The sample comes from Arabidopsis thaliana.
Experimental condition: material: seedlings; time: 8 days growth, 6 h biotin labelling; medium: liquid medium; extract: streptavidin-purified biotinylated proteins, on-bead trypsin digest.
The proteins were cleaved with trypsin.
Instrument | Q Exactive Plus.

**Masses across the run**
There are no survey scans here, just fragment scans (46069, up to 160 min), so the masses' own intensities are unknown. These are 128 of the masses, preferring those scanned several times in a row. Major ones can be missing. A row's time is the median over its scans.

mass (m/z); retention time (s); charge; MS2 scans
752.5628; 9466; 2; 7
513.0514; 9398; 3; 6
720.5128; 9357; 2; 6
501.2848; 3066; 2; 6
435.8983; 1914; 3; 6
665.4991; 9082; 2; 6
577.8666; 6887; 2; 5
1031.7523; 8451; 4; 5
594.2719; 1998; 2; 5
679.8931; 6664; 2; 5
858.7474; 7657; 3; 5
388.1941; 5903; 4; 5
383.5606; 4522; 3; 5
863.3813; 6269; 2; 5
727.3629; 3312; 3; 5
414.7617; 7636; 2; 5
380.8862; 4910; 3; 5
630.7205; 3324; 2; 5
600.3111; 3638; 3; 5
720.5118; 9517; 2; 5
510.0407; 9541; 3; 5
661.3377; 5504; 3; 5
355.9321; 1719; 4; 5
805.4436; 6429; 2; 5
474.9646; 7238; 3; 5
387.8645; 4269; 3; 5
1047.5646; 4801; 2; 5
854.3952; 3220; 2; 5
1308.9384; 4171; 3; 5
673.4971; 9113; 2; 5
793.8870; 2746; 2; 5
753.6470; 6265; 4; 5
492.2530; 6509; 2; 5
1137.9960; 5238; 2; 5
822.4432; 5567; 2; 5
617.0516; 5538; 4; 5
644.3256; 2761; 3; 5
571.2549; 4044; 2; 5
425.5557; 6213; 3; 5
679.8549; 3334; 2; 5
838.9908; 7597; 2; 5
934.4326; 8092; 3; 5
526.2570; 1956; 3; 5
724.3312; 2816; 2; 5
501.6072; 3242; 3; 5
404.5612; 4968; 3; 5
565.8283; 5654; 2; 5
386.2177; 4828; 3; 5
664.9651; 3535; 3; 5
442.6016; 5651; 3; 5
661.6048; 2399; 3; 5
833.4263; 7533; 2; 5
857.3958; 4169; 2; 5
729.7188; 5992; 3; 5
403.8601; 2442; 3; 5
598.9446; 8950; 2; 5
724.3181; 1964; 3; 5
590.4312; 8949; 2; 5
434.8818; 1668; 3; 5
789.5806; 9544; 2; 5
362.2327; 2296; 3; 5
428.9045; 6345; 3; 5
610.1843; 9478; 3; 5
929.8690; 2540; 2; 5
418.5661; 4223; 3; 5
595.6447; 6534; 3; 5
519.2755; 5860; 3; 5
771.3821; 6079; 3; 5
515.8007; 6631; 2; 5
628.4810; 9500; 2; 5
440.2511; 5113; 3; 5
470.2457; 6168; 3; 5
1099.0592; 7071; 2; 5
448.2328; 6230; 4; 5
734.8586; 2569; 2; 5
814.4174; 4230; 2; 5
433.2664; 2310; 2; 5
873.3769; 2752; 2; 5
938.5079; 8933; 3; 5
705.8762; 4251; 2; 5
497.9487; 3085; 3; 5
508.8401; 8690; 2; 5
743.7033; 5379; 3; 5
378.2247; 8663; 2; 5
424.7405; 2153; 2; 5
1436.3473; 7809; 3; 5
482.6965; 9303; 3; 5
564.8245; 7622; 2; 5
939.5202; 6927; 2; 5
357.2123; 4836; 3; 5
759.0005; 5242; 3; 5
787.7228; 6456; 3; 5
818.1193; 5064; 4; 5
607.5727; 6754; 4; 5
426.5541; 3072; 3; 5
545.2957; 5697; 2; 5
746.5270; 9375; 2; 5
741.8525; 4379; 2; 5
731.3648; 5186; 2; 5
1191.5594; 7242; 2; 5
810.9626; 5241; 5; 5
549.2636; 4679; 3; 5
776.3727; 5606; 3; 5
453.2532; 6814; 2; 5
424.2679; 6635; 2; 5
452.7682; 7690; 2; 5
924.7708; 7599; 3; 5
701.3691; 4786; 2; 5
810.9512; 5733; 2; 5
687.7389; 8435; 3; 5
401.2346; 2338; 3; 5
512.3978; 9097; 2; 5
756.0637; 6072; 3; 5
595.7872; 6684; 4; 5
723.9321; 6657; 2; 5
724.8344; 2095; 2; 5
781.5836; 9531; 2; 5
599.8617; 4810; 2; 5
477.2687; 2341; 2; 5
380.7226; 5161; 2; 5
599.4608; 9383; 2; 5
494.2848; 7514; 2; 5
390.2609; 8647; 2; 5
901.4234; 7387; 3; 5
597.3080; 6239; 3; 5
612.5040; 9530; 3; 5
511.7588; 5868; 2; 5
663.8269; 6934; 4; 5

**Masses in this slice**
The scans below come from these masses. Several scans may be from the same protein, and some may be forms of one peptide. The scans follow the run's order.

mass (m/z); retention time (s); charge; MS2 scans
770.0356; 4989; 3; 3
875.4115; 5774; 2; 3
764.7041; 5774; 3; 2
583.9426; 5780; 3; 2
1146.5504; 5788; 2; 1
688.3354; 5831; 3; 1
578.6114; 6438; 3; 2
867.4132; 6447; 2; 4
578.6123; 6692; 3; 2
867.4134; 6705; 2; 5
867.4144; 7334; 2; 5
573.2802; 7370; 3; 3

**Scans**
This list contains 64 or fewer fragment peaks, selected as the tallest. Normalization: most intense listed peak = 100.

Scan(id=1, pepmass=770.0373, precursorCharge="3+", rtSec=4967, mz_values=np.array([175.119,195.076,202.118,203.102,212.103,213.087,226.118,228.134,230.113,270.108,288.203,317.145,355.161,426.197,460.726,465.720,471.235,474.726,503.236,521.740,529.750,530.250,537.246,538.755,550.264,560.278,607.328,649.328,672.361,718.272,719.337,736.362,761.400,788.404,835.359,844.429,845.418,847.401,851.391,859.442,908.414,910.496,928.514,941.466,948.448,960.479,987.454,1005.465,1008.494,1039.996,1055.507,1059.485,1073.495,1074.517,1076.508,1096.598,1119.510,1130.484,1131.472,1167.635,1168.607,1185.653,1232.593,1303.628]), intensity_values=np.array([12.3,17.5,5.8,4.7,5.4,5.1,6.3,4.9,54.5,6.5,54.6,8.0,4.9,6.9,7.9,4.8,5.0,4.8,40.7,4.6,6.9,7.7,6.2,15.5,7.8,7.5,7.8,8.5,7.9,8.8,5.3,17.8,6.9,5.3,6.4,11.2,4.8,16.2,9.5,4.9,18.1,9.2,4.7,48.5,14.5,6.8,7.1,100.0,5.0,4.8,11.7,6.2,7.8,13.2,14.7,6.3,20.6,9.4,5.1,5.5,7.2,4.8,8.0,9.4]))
Top hit: TQSGGKM(ox)ELQLNPGDSVM(ox)DIR (confidence 99%)
Source protein: Clustered mitochondria protein (FMT, F4J5S1)
Annotation: 175.119: y1 | 288.203: y2 | 202.118: y3++ | 550.264: y4 | 649.328: y5 | 736.362: y6 | 851.391: y7 | 426.197: y7++ | 908.414: y8 | 1005.465: y9 | 503.236: y9++ | 1119.510: y10 | 1232.593: y11 | 1039.996: y19++ | 230.113: b2 | 317.145: b3 | 835.359: b8 | 948.448: b9 | 474.726: b9++ | 1076.508: b10 | 538.755: b10++ | 1303.628: b12 | 719.337: y6-NH3 | 941.466: y9-CH4SO | 987.454: y9-H2O | 471.235: y9-CH4SO++ | 1055.507: y10-CH4SO | 212.103: b2-H2O | 213.087: b2-NH3 | 465.720: b9-H2O++ | 1059.485: b10-NH3 | 529.750: b10-H2O++ | 228.134: int(LN) | 270.108: int(PGD) | 530.250: b10-H2O++ isotope

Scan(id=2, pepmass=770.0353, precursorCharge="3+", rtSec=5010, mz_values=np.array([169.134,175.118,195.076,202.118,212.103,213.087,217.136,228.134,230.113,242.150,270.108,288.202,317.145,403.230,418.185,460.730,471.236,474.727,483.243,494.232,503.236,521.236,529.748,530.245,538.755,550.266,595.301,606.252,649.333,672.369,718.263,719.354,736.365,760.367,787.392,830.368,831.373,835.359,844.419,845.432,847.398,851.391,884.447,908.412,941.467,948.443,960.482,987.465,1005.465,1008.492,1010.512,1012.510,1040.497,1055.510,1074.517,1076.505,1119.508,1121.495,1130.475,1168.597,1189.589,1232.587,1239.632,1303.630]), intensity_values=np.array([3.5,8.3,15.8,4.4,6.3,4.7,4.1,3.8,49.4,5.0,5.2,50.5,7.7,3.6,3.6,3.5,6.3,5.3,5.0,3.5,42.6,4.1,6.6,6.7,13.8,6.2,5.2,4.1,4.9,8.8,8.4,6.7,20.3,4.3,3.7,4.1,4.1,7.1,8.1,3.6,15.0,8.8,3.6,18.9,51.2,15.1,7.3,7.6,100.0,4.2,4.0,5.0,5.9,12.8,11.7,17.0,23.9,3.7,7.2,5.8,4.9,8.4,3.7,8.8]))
Same precursor as scan 1. Recurring here: scan 1's y5, y6, y7, y8, y9, y9++, y10 and y11.
Top hit: TQSGGKM(ox)ELQLNPGDSVM(ox)DIR (confidence 99%)
Source protein: Clustered mitochondria protein (FMT, F4J5S1)
Annotation: 175.118: y1 | 288.202: y2 | 403.230: y3 | 202.118: y3++ | 550.266: y4 | 649.333: y5 | 736.365: y6 | 851.391: y7 | 908.412: y8 | 1005.465: y9 | 503.236: y9++ | 1119.508: y10 | 1232.587: y11 | 230.113: b2 | 317.145: b3 | 835.359: b8 | 418.185: b8++ | 948.443: b9 | 474.727: b9++ | 1076.505: b10 | 538.755: b10++ | 1189.589: b11 | 595.301: b11++ | 1303.630: b12 | 672.369: y6-CH4SO | 787.392: y7-CH4SO | 844.419: y8-CH4SO | 941.467: y9-CH4SO | 471.236: y9-CH4SO++ | 494.232: y9-H2O++ | 1055.510: y10-CH4SO | 1168.597: y11-CH4SO | 212.103: b2-H2O | 213.087: b2-NH3 | 884.447: b9-CH4SO | 1012.510: b10-CH4SO | 529.748: b10-H2O++ | 530.245: b10-NH3++ | 1239.632: b12-CH4SO | 228.134: int(LN) | 242.150: int(LQ) | 270.108: int(PGD)

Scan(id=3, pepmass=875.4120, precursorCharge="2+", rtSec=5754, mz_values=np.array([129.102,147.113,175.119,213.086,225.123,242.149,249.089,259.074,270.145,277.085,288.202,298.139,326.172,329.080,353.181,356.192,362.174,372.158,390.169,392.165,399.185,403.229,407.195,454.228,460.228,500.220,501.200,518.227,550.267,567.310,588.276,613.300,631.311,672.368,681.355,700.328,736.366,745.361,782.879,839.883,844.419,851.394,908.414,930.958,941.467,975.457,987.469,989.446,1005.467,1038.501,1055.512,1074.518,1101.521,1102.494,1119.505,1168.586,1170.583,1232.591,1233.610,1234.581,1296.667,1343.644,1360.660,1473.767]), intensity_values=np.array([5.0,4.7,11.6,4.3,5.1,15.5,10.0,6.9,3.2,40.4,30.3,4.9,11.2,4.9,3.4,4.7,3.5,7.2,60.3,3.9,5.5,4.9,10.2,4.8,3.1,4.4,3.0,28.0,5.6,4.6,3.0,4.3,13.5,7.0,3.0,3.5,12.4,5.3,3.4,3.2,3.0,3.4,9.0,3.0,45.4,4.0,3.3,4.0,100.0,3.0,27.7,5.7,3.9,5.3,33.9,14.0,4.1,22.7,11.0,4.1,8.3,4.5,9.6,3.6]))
Compared with scan 2, this peptide measures about 558.27 Da lighter. Shared peaks include scan 2's y3, y4, y6, y7, y8, y9, y10 and y11. Moved by the same mass: that scan's b8 to 277.085 (b2 here), b9 to 390.169 (b3 here), b10 to 518.227 (b4 here), b11 to 631.311 (b5 here), b12 to 745.361 (b6 here).
Top hit: M(ox)ELQLNPGDSVM(ox)DIR (confidence 99%)
Source protein: Clustered mitochondria protein (FMT, F4J5S1)
Annotation: 175.119: y1 | 288.202: y2 | 403.229: y3 | 550.267: y4 | 736.366: y6 | 851.394: y7 | 908.414: y8 | 1005.467: y9 | 1119.505: y10 | 1232.591: y11 | 1360.660: y12 | 277.085: b2 | 390.169: b3 | 518.227: b4 | 631.311: b5 | 745.361: b6 | 672.368: y6-CH4SO | 844.419: y8-CH4SO | 941.467: y9-CH4SO | 1055.512: y10-CH4SO | 1168.586: y11-CH4SO | 213.086: b2-CH4SO | 259.074: b2-H2O | 326.172: b3-CH4SO | 372.158: b3-H2O | 454.228: b4-CH4SO | 500.220: b4-H2O | 501.200: b4-NH3 | 567.310: b5-CH4SO | 613.300: b5-H2O | 681.355: b6-CH4SO | 249.089: a2 | 362.174: a3 | 242.149: int(LQ) | 356.192: int(QLN)

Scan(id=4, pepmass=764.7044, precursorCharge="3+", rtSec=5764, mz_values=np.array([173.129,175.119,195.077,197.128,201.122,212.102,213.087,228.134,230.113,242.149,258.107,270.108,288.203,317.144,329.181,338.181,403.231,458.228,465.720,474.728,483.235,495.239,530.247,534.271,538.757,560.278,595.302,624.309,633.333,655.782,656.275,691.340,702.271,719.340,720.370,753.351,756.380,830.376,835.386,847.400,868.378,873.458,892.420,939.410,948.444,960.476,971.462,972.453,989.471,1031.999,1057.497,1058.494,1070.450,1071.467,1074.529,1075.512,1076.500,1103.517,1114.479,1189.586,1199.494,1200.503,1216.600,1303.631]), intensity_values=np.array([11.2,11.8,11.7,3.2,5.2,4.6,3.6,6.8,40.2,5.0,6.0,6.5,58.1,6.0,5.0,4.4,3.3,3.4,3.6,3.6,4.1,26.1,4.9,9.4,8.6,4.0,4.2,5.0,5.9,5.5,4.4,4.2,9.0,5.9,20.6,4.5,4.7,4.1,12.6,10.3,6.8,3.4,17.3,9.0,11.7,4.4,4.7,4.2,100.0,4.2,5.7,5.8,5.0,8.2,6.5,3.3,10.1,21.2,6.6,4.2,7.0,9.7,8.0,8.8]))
Against scan 2, this peptide measures about 15.99 Da lighter. Shared peaks include scan 2's b10, b10++, b11, b11++, b12, y1, y2 and y3. Moved by the same mass: that scan's y4 to 534.271, y5 to 633.333, y6 to 720.370, y8 to 892.420, y9 to 989.471.
Top hit: TQSGGKM(ox)ELQLNPGDSVMDIR (confidence 99%)
Source protein: Clustered mitochondria protein (FMT, F4J5S1)
Annotation: 175.119: y1 | 288.203: y2 | 403.231: y3 | 534.271: y4 | 633.333: y5 | 720.370: y6 | 892.420: y8 | 989.471: y9 | 495.239: y9++ | 1103.517: y10 | 1216.600: y11 | 1031.999: y19++ | 230.113: b2 | 317.144: b3 | 948.444: b9 | 474.728: b9++ | 1076.500: b10 | 538.757: b10++ | 1189.586: b11 | 595.302: b11++ | 1303.631: b12 | 971.462: y9-H2O | 972.453: y9-NH3 | 212.102: b2-H2O | 213.087: b2-NH3 | 465.720: b9-H2O++ | 1058.494: b10-H2O | 530.247: b10-NH3++ | 228.134: int(LN) | 242.149: int(LQ) | 270.108: int(PGD)

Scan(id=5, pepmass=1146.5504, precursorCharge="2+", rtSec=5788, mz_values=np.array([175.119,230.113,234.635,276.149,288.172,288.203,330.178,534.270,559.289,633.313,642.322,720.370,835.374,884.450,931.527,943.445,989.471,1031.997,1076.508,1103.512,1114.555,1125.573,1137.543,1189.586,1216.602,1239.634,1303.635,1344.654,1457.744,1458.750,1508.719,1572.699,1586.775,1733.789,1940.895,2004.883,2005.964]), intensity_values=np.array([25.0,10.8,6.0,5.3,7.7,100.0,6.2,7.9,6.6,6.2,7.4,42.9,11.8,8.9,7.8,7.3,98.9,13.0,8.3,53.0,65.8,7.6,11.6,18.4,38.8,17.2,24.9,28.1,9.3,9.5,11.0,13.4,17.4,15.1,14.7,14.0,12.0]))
Same neutral mass as scan 4, in a different charge state and at about the same time. Shared peaks include scan 4's y1, y2, y4, y6, y9, y10, y11 and y19++.
Top hit: TQSGGKM(ox)ELQLNPGDSVMDIR (confidence 99%)
Source protein: Clustered mitochondria protein (FMT, F4J5S1)
Annotation: 175.119: y1 | 288.203: y2 | 534.270: y4 | 720.370: y6 | 989.471: y9 | 1103.512: y10 | 1216.602: y11 | 1344.654: y12 | 1457.744: y13 | 1586.775: y14 | 1031.997: y19++ | 230.113: b2 | 559.289: b6 | 1076.508: b10 | 1189.586: b11 | 1303.635: b12 | 2004.883: b19 | 642.322: b7-CH4SO | 884.450: b9-CH4SO | 1239.634: b12-CH4SO | 1940.895: b19-CH4SO | 1114.555: prec-CH4SO++ | 1137.543: prec-H2O++ | 330.178: int(SGGK) | 1458.750: y13 isotope

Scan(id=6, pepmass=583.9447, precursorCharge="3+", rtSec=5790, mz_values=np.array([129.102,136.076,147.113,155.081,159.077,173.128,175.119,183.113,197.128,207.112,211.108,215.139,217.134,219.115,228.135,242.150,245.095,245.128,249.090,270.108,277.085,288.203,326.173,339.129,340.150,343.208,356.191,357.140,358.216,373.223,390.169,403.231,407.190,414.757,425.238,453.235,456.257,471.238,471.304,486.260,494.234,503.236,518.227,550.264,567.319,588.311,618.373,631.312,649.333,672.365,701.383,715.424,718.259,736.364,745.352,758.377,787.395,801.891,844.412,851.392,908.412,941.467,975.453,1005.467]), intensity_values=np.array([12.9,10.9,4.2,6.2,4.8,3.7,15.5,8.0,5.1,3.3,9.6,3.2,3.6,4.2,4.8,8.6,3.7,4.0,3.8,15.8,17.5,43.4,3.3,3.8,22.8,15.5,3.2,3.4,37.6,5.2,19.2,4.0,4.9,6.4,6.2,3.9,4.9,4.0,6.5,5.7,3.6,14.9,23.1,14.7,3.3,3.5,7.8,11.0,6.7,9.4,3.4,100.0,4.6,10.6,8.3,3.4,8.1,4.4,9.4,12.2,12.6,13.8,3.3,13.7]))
Same neutral mass as scan 3, at another charge. Recurring here: that scan's y1, y2, y3, y4, y6, y7, y8 and y9.
Top hit: M(ox)ELQLNPGDSVM(ox)DIR (confidence 99%)
Source protein: Clustered mitochondria protein (FMT, F4J5S1)
Annotation: 175.119: y1 | 288.203: y2 | 403.231: y3 | 550.264: y4 | 649.333: y5 | 736.364: y6 | 851.392: y7 | 908.412: y8 | 1005.467: y9 | 503.236: y9++ | 801.891: y14++ | 277.085: b2 | 390.169: b3 | 518.227: b4 | 631.312: b5 | 745.352: b6 | 672.365: y6-CH4SO | 787.395: y7-CH4SO | 844.412: y8-CH4SO | 941.467: y9-CH4SO | 471.238: y9-CH4SO++ | 494.234: y9-H2O++ | 326.173: b3-CH4SO | 249.090: a2 | 270.108: int(PGD) | 356.191: int(QLN) | 357.140: int(PGDS)

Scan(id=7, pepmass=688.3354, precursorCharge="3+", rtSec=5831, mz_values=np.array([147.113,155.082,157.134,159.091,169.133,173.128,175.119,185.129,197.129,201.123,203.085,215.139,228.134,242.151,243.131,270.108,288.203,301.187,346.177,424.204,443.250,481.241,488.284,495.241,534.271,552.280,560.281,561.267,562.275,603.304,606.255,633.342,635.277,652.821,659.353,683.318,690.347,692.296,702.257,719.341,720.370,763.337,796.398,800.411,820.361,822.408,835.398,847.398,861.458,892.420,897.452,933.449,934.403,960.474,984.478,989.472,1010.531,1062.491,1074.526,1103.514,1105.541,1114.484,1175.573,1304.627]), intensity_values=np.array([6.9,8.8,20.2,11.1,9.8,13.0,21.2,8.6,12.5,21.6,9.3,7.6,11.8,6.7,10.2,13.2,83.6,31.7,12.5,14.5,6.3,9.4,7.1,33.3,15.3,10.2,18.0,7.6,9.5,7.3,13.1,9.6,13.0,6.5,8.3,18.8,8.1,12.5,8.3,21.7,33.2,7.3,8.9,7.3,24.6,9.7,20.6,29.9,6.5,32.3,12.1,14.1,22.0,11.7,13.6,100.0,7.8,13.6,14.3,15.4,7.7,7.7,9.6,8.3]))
Relative to scan 5, the neutral mass is about 229.10 Da lighter. The peaks in common include scan 5's y1, y2, y4, y6, y9 and y10. Moved by the same mass: that scan's b10 to 847.398 (b8 here), b11 to 960.474 (b9 here), b12 to 1074.526 (b10 here).
Top hit: SGGKM(ox)ELQLNPGDSVMDIR (confidence 99%)
Source protein: Clustered mitochondria protein (FMT, F4J5S1)
Annotation: 175.119: y1 | 288.203: y2 | 534.271: y4 | 633.342: y5 | 720.370: y6 | 835.398: y7 | 892.420: y8 | 989.472: y9 | 495.241: y9++ | 1103.514: y10 | 606.255: b6 | 719.341: b7 | 847.398: b8 | 424.204: b8++ | 960.474: b9 | 1074.526: b10 | 1010.531: b10-CH4SO | 155.082: int(PG) | 228.134: int(LN) | 242.151: int(LQ) | 270.108: int(PGD)

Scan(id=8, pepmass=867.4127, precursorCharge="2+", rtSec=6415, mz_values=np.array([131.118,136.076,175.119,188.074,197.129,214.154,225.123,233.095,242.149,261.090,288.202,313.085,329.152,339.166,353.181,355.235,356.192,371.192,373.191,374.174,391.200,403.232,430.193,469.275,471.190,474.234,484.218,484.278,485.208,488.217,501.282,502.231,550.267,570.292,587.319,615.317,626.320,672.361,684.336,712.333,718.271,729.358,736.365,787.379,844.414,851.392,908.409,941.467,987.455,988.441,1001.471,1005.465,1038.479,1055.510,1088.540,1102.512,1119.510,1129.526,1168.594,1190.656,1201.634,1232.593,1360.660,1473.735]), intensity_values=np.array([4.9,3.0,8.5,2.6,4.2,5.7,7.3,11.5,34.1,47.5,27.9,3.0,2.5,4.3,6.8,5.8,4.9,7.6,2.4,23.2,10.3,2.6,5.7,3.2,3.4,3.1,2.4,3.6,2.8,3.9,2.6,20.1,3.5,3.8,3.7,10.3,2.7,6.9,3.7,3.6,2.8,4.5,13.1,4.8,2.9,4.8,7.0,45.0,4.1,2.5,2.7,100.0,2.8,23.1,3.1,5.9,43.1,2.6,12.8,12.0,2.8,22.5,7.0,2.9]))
Compared with scan 3, this peptide measures about 16.00 Da lighter. Shared peaks include scan 3's y4, y6, y7, y8, y9, y10, y11 and y12. Shifted by that mass: scan 3's b2 to 261.090, b3 to 374.174, b4 to 502.231, b5 to 615.317, b6 to 729.358.
Top hit: MELQLNPGDSVM(ox)DIR (confidence 99%)
Source protein: Clustered mitochondria protein (FMT, F4J5S1)
Annotation: 175.119: y1 | 288.202: y2 | 403.232: y3 | 550.267: y4 | 736.365: y6 | 851.392: y7 | 908.409: y8 | 1005.465: y9 | 1119.510: y10 | 1232.593: y11 | 1360.660: y12 | 1473.735: y13 | 261.090: b2 | 374.174: b3 | 502.231: b4 | 615.317: b5 | 729.358: b6 | 844.414: y8-CH4SO | 941.467: y9-CH4SO | 987.455: y9-H2O | 988.441: y9-NH3 | 1055.510: y10-CH4SO | 1168.594: y11-CH4SO | 484.218: b4-H2O | 485.208: b4-NH3 | 712.333: b6-NH3 | 233.095: a2 | 474.234: a4 | 587.319: a5 | 214.154: int(LQ-CO) | 242.149: int(LQ) | 353.181: int(ELQ-H2O) | 355.235: int(LQL) | 356.192: int(QLN) | 371.192: int(ELQ) | 469.275: int(LQLN) | 484.278: int(ELQL)

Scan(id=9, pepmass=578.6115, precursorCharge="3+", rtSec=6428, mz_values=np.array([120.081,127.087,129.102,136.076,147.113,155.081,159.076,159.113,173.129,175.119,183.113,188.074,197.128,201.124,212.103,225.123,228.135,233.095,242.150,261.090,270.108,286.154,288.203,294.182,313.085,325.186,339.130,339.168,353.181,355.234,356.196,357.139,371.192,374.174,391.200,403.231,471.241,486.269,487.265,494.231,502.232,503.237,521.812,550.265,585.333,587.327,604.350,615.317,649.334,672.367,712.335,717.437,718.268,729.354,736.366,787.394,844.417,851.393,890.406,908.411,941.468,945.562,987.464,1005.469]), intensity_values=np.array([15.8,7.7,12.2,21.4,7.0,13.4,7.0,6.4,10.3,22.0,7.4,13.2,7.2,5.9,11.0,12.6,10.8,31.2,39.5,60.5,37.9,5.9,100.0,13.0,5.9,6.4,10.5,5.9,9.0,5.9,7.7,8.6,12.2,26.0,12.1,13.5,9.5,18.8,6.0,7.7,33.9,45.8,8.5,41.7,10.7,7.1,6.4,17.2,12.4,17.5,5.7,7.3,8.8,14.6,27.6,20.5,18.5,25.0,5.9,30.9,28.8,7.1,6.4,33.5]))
The same neutral mass as scan 8, at another charge and at about the same time. Shared peaks include scan 8's y1, y2, y3, y4, y6, y7, y8 and y9.
Top hit: MELQLNPGDSVM(ox)DIR (confidence 99%)
Source protein: Clustered mitochondria protein (FMT, F4J5S1)
Annotation: 175.119: y1 | 288.203: y2 | 403.231: y3 | 550.265: y4 | 649.334: y5 | 736.366: y6 | 851.393: y7 | 908.411: y8 | 1005.469: y9 | 503.237: y9++ | 261.090: b2 | 374.174: b3 | 502.232: b4 | 615.317: b5 | 729.354: b6 | 486.269: y4-CH4SO | 585.333: y5-CH4SO | 672.367: y6-CH4SO | 787.394: y7-CH4SO | 844.417: y8-CH4SO | 890.406: y8-H2O | 941.468: y9-CH4SO | 987.464: y9-H2O | 471.241: y9-CH4SO++ | 494.231: y9-H2O++ | 712.335: b6-NH3 | 233.095: a2 | 127.087: int(PG-CO) | 155.081: int(PG) | 212.103: int(NP) | 228.135: int(LN) | 242.150: int(LQ) | 270.108: int(PGD) | 325.186: int(LNP) | 353.181: int(ELQ-H2O) | 355.234: int(LQL) | 357.139: int(PGDS) | 371.192: int(ELQ)

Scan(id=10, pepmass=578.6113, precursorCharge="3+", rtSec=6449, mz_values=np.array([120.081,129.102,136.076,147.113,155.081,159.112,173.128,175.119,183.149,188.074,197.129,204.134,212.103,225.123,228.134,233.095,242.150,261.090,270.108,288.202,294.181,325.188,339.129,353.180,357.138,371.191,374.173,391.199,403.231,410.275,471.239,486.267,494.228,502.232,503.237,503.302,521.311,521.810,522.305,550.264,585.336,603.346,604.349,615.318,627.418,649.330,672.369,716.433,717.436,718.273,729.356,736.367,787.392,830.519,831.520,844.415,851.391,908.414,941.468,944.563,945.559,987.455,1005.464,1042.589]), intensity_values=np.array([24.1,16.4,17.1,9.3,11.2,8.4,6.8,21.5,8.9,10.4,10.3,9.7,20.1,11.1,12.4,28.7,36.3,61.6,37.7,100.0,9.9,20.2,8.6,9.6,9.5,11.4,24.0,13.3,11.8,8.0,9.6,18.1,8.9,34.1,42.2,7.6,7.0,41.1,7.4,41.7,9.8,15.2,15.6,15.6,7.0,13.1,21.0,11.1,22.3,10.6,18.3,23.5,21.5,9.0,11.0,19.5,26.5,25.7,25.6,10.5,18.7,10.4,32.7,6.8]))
The same precursor as scan 9 and at about the same time. Recurring here: scan 9's y3, y4, y5, y6, y7, y8, y9 and y9++.
Top hit: MELQLNPGDSVM(ox)DIR (confidence 99%)
Source protein: Clustered mitochondria protein (FMT, F4J5S1)
Annotation: 175.119: y1 | 288.202: y2 | 403.231: y3 | 550.264: y4 | 649.330: y5 | 736.367: y6 | 851.391: y7 | 908.414: y8 | 1005.464: y9 | 503.237: y9++ | 261.090: b2 | 374.173: b3 | 502.232: b4 | 615.318: b5 | 729.356: b6 | 486.267: y4-CH4SO | 585.336: y5-CH4SO | 672.369: y6-CH4SO | 787.392: y7-CH4SO | 844.415: y8-CH4SO | 941.468: y9-CH4SO | 987.455: y9-H2O | 471.239: y9-CH4SO++ | 494.228: y9-H2O++ | 233.095: a2 | 155.081: int(PG) | 212.103: int(NP) | 228.134: int(LN) | 242.150: int(LQ) | 270.108: int(PGD) | 325.188: int(LNP) | 353.180: int(ELQ-H2O) | 357.138: int(PGDS) | 371.191: int(ELQ)

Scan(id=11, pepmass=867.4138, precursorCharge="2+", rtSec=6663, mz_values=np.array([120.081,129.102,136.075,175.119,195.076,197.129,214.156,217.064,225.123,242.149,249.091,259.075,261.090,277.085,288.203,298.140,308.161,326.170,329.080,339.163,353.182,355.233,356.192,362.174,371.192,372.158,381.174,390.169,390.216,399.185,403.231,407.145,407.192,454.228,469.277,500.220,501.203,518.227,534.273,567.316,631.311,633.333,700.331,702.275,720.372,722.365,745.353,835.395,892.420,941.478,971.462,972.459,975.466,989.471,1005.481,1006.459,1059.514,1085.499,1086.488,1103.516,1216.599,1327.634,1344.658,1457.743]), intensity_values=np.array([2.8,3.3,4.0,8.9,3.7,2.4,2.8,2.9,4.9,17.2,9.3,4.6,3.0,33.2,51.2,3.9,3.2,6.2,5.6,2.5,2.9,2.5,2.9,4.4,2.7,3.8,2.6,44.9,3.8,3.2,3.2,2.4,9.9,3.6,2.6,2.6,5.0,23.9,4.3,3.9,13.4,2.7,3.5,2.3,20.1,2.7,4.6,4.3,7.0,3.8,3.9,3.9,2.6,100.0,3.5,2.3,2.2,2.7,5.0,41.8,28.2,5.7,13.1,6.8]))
The same neutral mass as scan 9, at another charge, but 4 min later. A modification may sit on another residue here, which would move the fragments between the two sites. Recurring here: that scan's y1, y2 and y3.
Top hit: M(ox)ELQLNPGDSVMDIR (confidence 99%)
Source protein: Clustered mitochondria protein (FMT, F4J5S1)
Annotation: 175.119: y1 | 288.203: y2 | 403.231: y3 | 534.273: y4 | 633.333: y5 | 720.372: y6 | 835.395: y7 | 892.420: y8 | 989.471: y9 | 1103.516: y10 | 1216.599: y11 | 1344.658: y12 | 1457.743: y13 | 277.085: b2 | 390.169: b3 | 518.227: b4 | 631.311: b5 | 745.353: b6 | 971.462: y9-H2O | 1085.499: y10-H2O | 1086.488: y10-NH3 | 1327.634: y12-NH3 | 259.075: b2-H2O | 326.170: b3-CH4SO | 372.158: b3-H2O | 454.228: b4-CH4SO | 500.220: b4-H2O | 501.203: b4-NH3 | 567.316: b5-CH4SO | 249.091: a2 | 362.174: a3 | 214.156: int(LQ-CO) | 242.149: int(LQ) | 353.182: int(ELQ-H2O) | 355.233: int(LQL) | 356.192: int(QLN) | 371.192: int(ELQ) | 469.277: int(LQLN) | 972.459: y9-H2O isotope

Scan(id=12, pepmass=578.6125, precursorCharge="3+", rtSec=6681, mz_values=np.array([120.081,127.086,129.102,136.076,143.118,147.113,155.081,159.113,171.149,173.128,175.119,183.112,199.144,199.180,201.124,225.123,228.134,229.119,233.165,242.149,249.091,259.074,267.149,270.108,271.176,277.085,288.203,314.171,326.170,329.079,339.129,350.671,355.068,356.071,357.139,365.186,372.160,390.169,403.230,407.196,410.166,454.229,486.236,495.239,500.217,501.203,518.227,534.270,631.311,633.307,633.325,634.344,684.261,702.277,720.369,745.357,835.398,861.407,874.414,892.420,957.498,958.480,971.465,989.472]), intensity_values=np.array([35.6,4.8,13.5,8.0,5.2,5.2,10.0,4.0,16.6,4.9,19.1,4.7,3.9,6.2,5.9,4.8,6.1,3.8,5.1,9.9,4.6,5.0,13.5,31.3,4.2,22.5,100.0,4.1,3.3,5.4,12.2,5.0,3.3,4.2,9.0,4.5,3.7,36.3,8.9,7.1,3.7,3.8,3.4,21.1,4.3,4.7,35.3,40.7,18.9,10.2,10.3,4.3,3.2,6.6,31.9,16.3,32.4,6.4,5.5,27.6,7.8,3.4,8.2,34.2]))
The same neutral mass as scan 11, at another charge and at about the same time. Recurring here: that scan's y1, y2, y3, y4, y6, y7, y8 and y9.
Top hit: M(ox)ELQLNPGDSVMDIR (confidence 99%)
Source protein: Clustered mitochondria protein (FMT, F4J5S1)
Annotation: 175.119: y1 | 288.203: y2 | 403.230: y3 | 534.270: y4 | 720.369: y6 | 835.398: y7 | 892.420: y8 | 989.472: y9 | 495.239: y9++ | 277.085: b2 | 390.169: b3 | 518.227: b4 | 631.311: b5 | 745.357: b6 | 271.176: y2-NH3 | 874.414: y8-H2O | 971.465: y9-H2O | 486.236: y9-H2O++ | 259.074: b2-H2O | 326.170: b3-CH4SO | 372.160: b3-H2O | 454.229: b4-CH4SO | 500.217: b4-H2O | 501.203: b4-NH3 | 249.091: a2 | 127.086: int(PG-CO) | 155.081: int(PG) | 201.124: int(DI-CO) | 228.134: int(LN) | 229.119: int(DI) | 242.149: int(LQ) | 270.108: int(PGD) | 357.139: int(PGDS)

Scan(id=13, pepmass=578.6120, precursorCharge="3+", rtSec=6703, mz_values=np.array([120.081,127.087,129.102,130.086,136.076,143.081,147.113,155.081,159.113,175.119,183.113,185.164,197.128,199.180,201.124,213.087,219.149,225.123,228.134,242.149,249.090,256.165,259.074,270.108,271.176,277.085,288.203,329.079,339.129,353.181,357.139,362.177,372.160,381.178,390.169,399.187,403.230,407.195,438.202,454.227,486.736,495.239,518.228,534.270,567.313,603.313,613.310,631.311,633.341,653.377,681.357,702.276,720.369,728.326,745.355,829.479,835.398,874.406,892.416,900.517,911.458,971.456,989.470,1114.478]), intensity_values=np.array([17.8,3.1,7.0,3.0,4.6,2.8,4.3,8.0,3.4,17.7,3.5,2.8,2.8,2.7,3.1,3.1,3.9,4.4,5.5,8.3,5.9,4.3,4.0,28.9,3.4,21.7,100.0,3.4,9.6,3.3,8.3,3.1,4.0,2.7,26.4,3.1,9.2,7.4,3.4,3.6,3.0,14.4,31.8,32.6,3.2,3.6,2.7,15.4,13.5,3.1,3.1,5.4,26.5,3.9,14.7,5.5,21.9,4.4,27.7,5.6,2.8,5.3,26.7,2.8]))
The same neutral mass as scan 11, at another charge. Recurring here: that scan's y2, y3, y4, y5, y6, y7, y8 and y9.
Top hit: M(ox)ELQLNPGDSVMDIR (confidence 99%)
Source protein: Clustered mitochondria protein (FMT, F4J5S1)
Annotation: 175.119: y1 | 288.203: y2 | 403.230: y3 | 534.270: y4 | 633.341: y5 | 720.369: y6 | 835.398: y7 | 892.416: y8 | 989.470: y9 | 495.239: y9++ | 277.085: b2 | 390.169: b3 | 518.228: b4 | 631.311: b5 | 745.355: b6 | 271.176: y2-NH3 | 874.406: y8-H2O | 438.202: y8-NH3++ | 971.456: y9-H2O | 213.087: b2-CH4SO | 259.074: b2-H2O | 372.160: b3-H2O | 454.227: b4-CH4SO | 567.313: b5-CH4SO | 681.357: b6-CH4SO | 728.326: b6-NH3 | 249.090: a2 | 362.177: a3 | 603.313: a5 | 127.087: int(PG-CO) | 155.081: int(PG) | 228.134: int(LN) | 242.149: int(LQ) | 270.108: int(PGD) | 357.139: int(PGDS)

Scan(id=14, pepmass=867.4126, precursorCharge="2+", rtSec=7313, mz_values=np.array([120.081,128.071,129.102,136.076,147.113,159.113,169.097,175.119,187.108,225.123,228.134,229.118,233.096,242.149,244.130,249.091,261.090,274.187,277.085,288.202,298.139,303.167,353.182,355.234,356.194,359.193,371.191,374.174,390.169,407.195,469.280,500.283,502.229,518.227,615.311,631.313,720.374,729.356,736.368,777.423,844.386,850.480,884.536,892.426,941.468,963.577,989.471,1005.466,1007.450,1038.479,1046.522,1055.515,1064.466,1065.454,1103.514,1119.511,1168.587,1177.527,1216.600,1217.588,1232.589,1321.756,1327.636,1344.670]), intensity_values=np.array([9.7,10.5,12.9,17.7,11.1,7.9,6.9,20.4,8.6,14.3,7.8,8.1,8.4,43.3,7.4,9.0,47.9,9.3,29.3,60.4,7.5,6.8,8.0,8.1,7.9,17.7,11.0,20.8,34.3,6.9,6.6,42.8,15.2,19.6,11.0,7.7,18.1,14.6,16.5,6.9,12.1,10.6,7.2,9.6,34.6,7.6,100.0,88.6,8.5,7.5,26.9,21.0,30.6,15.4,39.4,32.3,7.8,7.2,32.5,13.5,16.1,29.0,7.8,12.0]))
Same precursor as scan 11, but 11 min later. Recurring here: that scan's y1, y2, y6, y8, y9, y10, y11 and y12.
Top hit: M(ox)ELQLNPGDSVMDIR (confidence 99%)
Source protein: Clustered mitochondria protein (FMT, F4J5S1)
Annotation: 175.119: y1 | 288.202: y2 | 720.374: y6 | 892.426: y8 | 989.471: y9 | 1103.514: y10 | 1216.600: y11 | 1344.670: y12 | 277.085: b2 | 390.169: b3 | 518.227: b4 | 631.313: b5 | 1327.636: y12-NH3 | 249.091: a2 | 353.182: int(ELQ-H2O) | 355.234: int(LQL) | 356.194: int(QLN) | 371.191: int(ELQ) | 469.280: int(LQLN)

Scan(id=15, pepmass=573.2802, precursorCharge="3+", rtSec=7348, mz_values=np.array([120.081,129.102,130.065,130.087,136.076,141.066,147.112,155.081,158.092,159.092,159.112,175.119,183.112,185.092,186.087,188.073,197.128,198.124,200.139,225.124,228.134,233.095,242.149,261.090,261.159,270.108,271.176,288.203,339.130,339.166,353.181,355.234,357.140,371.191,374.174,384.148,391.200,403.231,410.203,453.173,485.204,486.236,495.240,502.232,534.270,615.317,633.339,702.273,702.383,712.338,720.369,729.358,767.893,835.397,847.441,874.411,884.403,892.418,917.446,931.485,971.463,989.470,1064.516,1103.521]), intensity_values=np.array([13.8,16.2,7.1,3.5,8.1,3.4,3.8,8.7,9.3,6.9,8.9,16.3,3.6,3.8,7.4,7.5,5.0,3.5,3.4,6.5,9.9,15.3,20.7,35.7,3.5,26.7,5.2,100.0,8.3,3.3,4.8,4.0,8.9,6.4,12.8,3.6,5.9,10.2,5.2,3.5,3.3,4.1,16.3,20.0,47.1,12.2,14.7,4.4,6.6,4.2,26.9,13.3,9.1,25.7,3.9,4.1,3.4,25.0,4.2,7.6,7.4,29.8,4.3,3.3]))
Compared with scan 14, this peptide measures about 15.99 Da lighter. Shared peaks include that scan's y1, y2, y6, y8, y9 and y10. Shifted by that mass: that scan's b2 to 261.090, b3 to 374.174, b4 to 502.232, b5 to 615.317.
Top hit: MELQLNPGDSVMDIR (confidence 99%)
Source protein: Clustered mitochondria protein (FMT, F4J5S1)
Annotation: 175.119: y1 | 288.203: y2 | 403.231: y3 | 534.270: y4 | 633.339: y5 | 720.369: y6 | 835.397: y7 | 892.418: y8 | 989.470: y9 | 495.240: y9++ | 1103.521: y10 | 261.090: b2 | 374.174: b3 | 502.232: b4 | 615.317: b5 | 729.358: b6 | 158.092: y1-NH3 | 271.176: y2-NH3 | 874.411: y8-H2O | 971.463: y9-H2O | 486.236: y9-H2O++ | 485.204: b4-NH3 | 712.338: b6-NH3 | 233.095: a2 | 155.081: int(PG) | 200.139: int(LN-CO) | 228.134: int(LN) | 242.149: int(LQ) | 270.108: int(PGD) | 353.181: int(ELQ-H2O) | 355.234: int(LQL) | 357.140: int(PGDS) | 371.191: int(ELQ) | 384.148: int(NPGD)

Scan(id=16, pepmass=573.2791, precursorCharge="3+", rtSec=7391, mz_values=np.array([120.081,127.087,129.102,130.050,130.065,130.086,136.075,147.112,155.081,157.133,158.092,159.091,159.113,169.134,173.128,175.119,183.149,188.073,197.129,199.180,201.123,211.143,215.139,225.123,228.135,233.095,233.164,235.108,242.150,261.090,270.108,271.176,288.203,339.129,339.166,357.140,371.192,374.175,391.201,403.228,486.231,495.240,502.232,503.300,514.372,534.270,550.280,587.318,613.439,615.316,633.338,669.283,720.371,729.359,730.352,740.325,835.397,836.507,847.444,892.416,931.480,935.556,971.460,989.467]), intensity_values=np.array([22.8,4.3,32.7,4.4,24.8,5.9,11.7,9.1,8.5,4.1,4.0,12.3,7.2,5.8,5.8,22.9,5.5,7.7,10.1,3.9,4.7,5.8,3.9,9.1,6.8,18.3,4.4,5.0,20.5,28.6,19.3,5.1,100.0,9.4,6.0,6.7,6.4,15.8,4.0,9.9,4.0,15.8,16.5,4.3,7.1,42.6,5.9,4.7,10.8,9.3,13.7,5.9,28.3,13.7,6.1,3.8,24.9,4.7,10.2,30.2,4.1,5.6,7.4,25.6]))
The same precursor as scan 15. Shared peaks include that scan's y3, y4, y5, y6, y7, y8, y9 and y9++.
Top hit: MELQLNPGDSVMDIR (confidence 99%)
Source protein: Clustered mitochondria protein (FMT, F4J5S1)
Annotation: 175.119: y1 | 288.203: y2 | 403.228: y3 | 534.270: y4 | 633.338: y5 | 720.371: y6 | 835.397: y7 | 892.416: y8 | 989.467: y9 | 495.240: y9++ | 261.090: b2 | 374.175: b3 | 502.232: b4 | 615.316: b5 | 729.359: b6 | 158.092: y1-NH3 | 271.176: y2-NH3 | 971.460: y9-H2O | 486.231: y9-H2O++ | 233.095: a2 | 587.318: a5 | 127.087: int(PG-CO) | 155.081: int(PG) | 228.135: int(LN) | 242.150: int(LQ) | 270.108: int(PGD) | 357.140: int(PGDS) | 371.192: int(ELQ)

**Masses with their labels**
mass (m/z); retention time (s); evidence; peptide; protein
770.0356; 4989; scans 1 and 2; TQSGGKM(ox)ELQLNPGDSVM(ox)DIR; FMT
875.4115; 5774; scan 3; M(ox)ELQLNPGDSVM(ox)DIR; FMT
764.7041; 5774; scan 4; TQSGGKM(ox)ELQLNPGDSVMDIR; FMT
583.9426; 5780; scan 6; M(ox)ELQLNPGDSVM(ox)DIR; FMT
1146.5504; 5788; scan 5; TQSGGKM(ox)ELQLNPGDSVMDIR; FMT
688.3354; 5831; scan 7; SGGKM(ox)ELQLNPGDSVMDIR; FMT
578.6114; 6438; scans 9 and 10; MELQLNPGDSVM(ox)DIR; FMT
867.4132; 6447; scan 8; MELQLNPGDSVM(ox)DIR; FMT
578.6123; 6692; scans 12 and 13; M(ox)ELQLNPGDSVMDIR; FMT
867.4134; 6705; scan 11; M(ox)ELQLNPGDSVMDIR; FMT
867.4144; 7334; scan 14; M(ox)ELQLNPGDSVMDIR; FMT
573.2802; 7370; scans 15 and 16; MELQLNPGDSVMDIR; FMT

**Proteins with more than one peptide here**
- Scans 1, 2, 3, 4, 5, 6, 7, 8, 9, 10, 11, 12, 13, 14, 15 and 16: 3 peptides of Clustered mitochondria protein (FMT, F4J5S1). These scans cover residues 114-134 of its 1407 residues.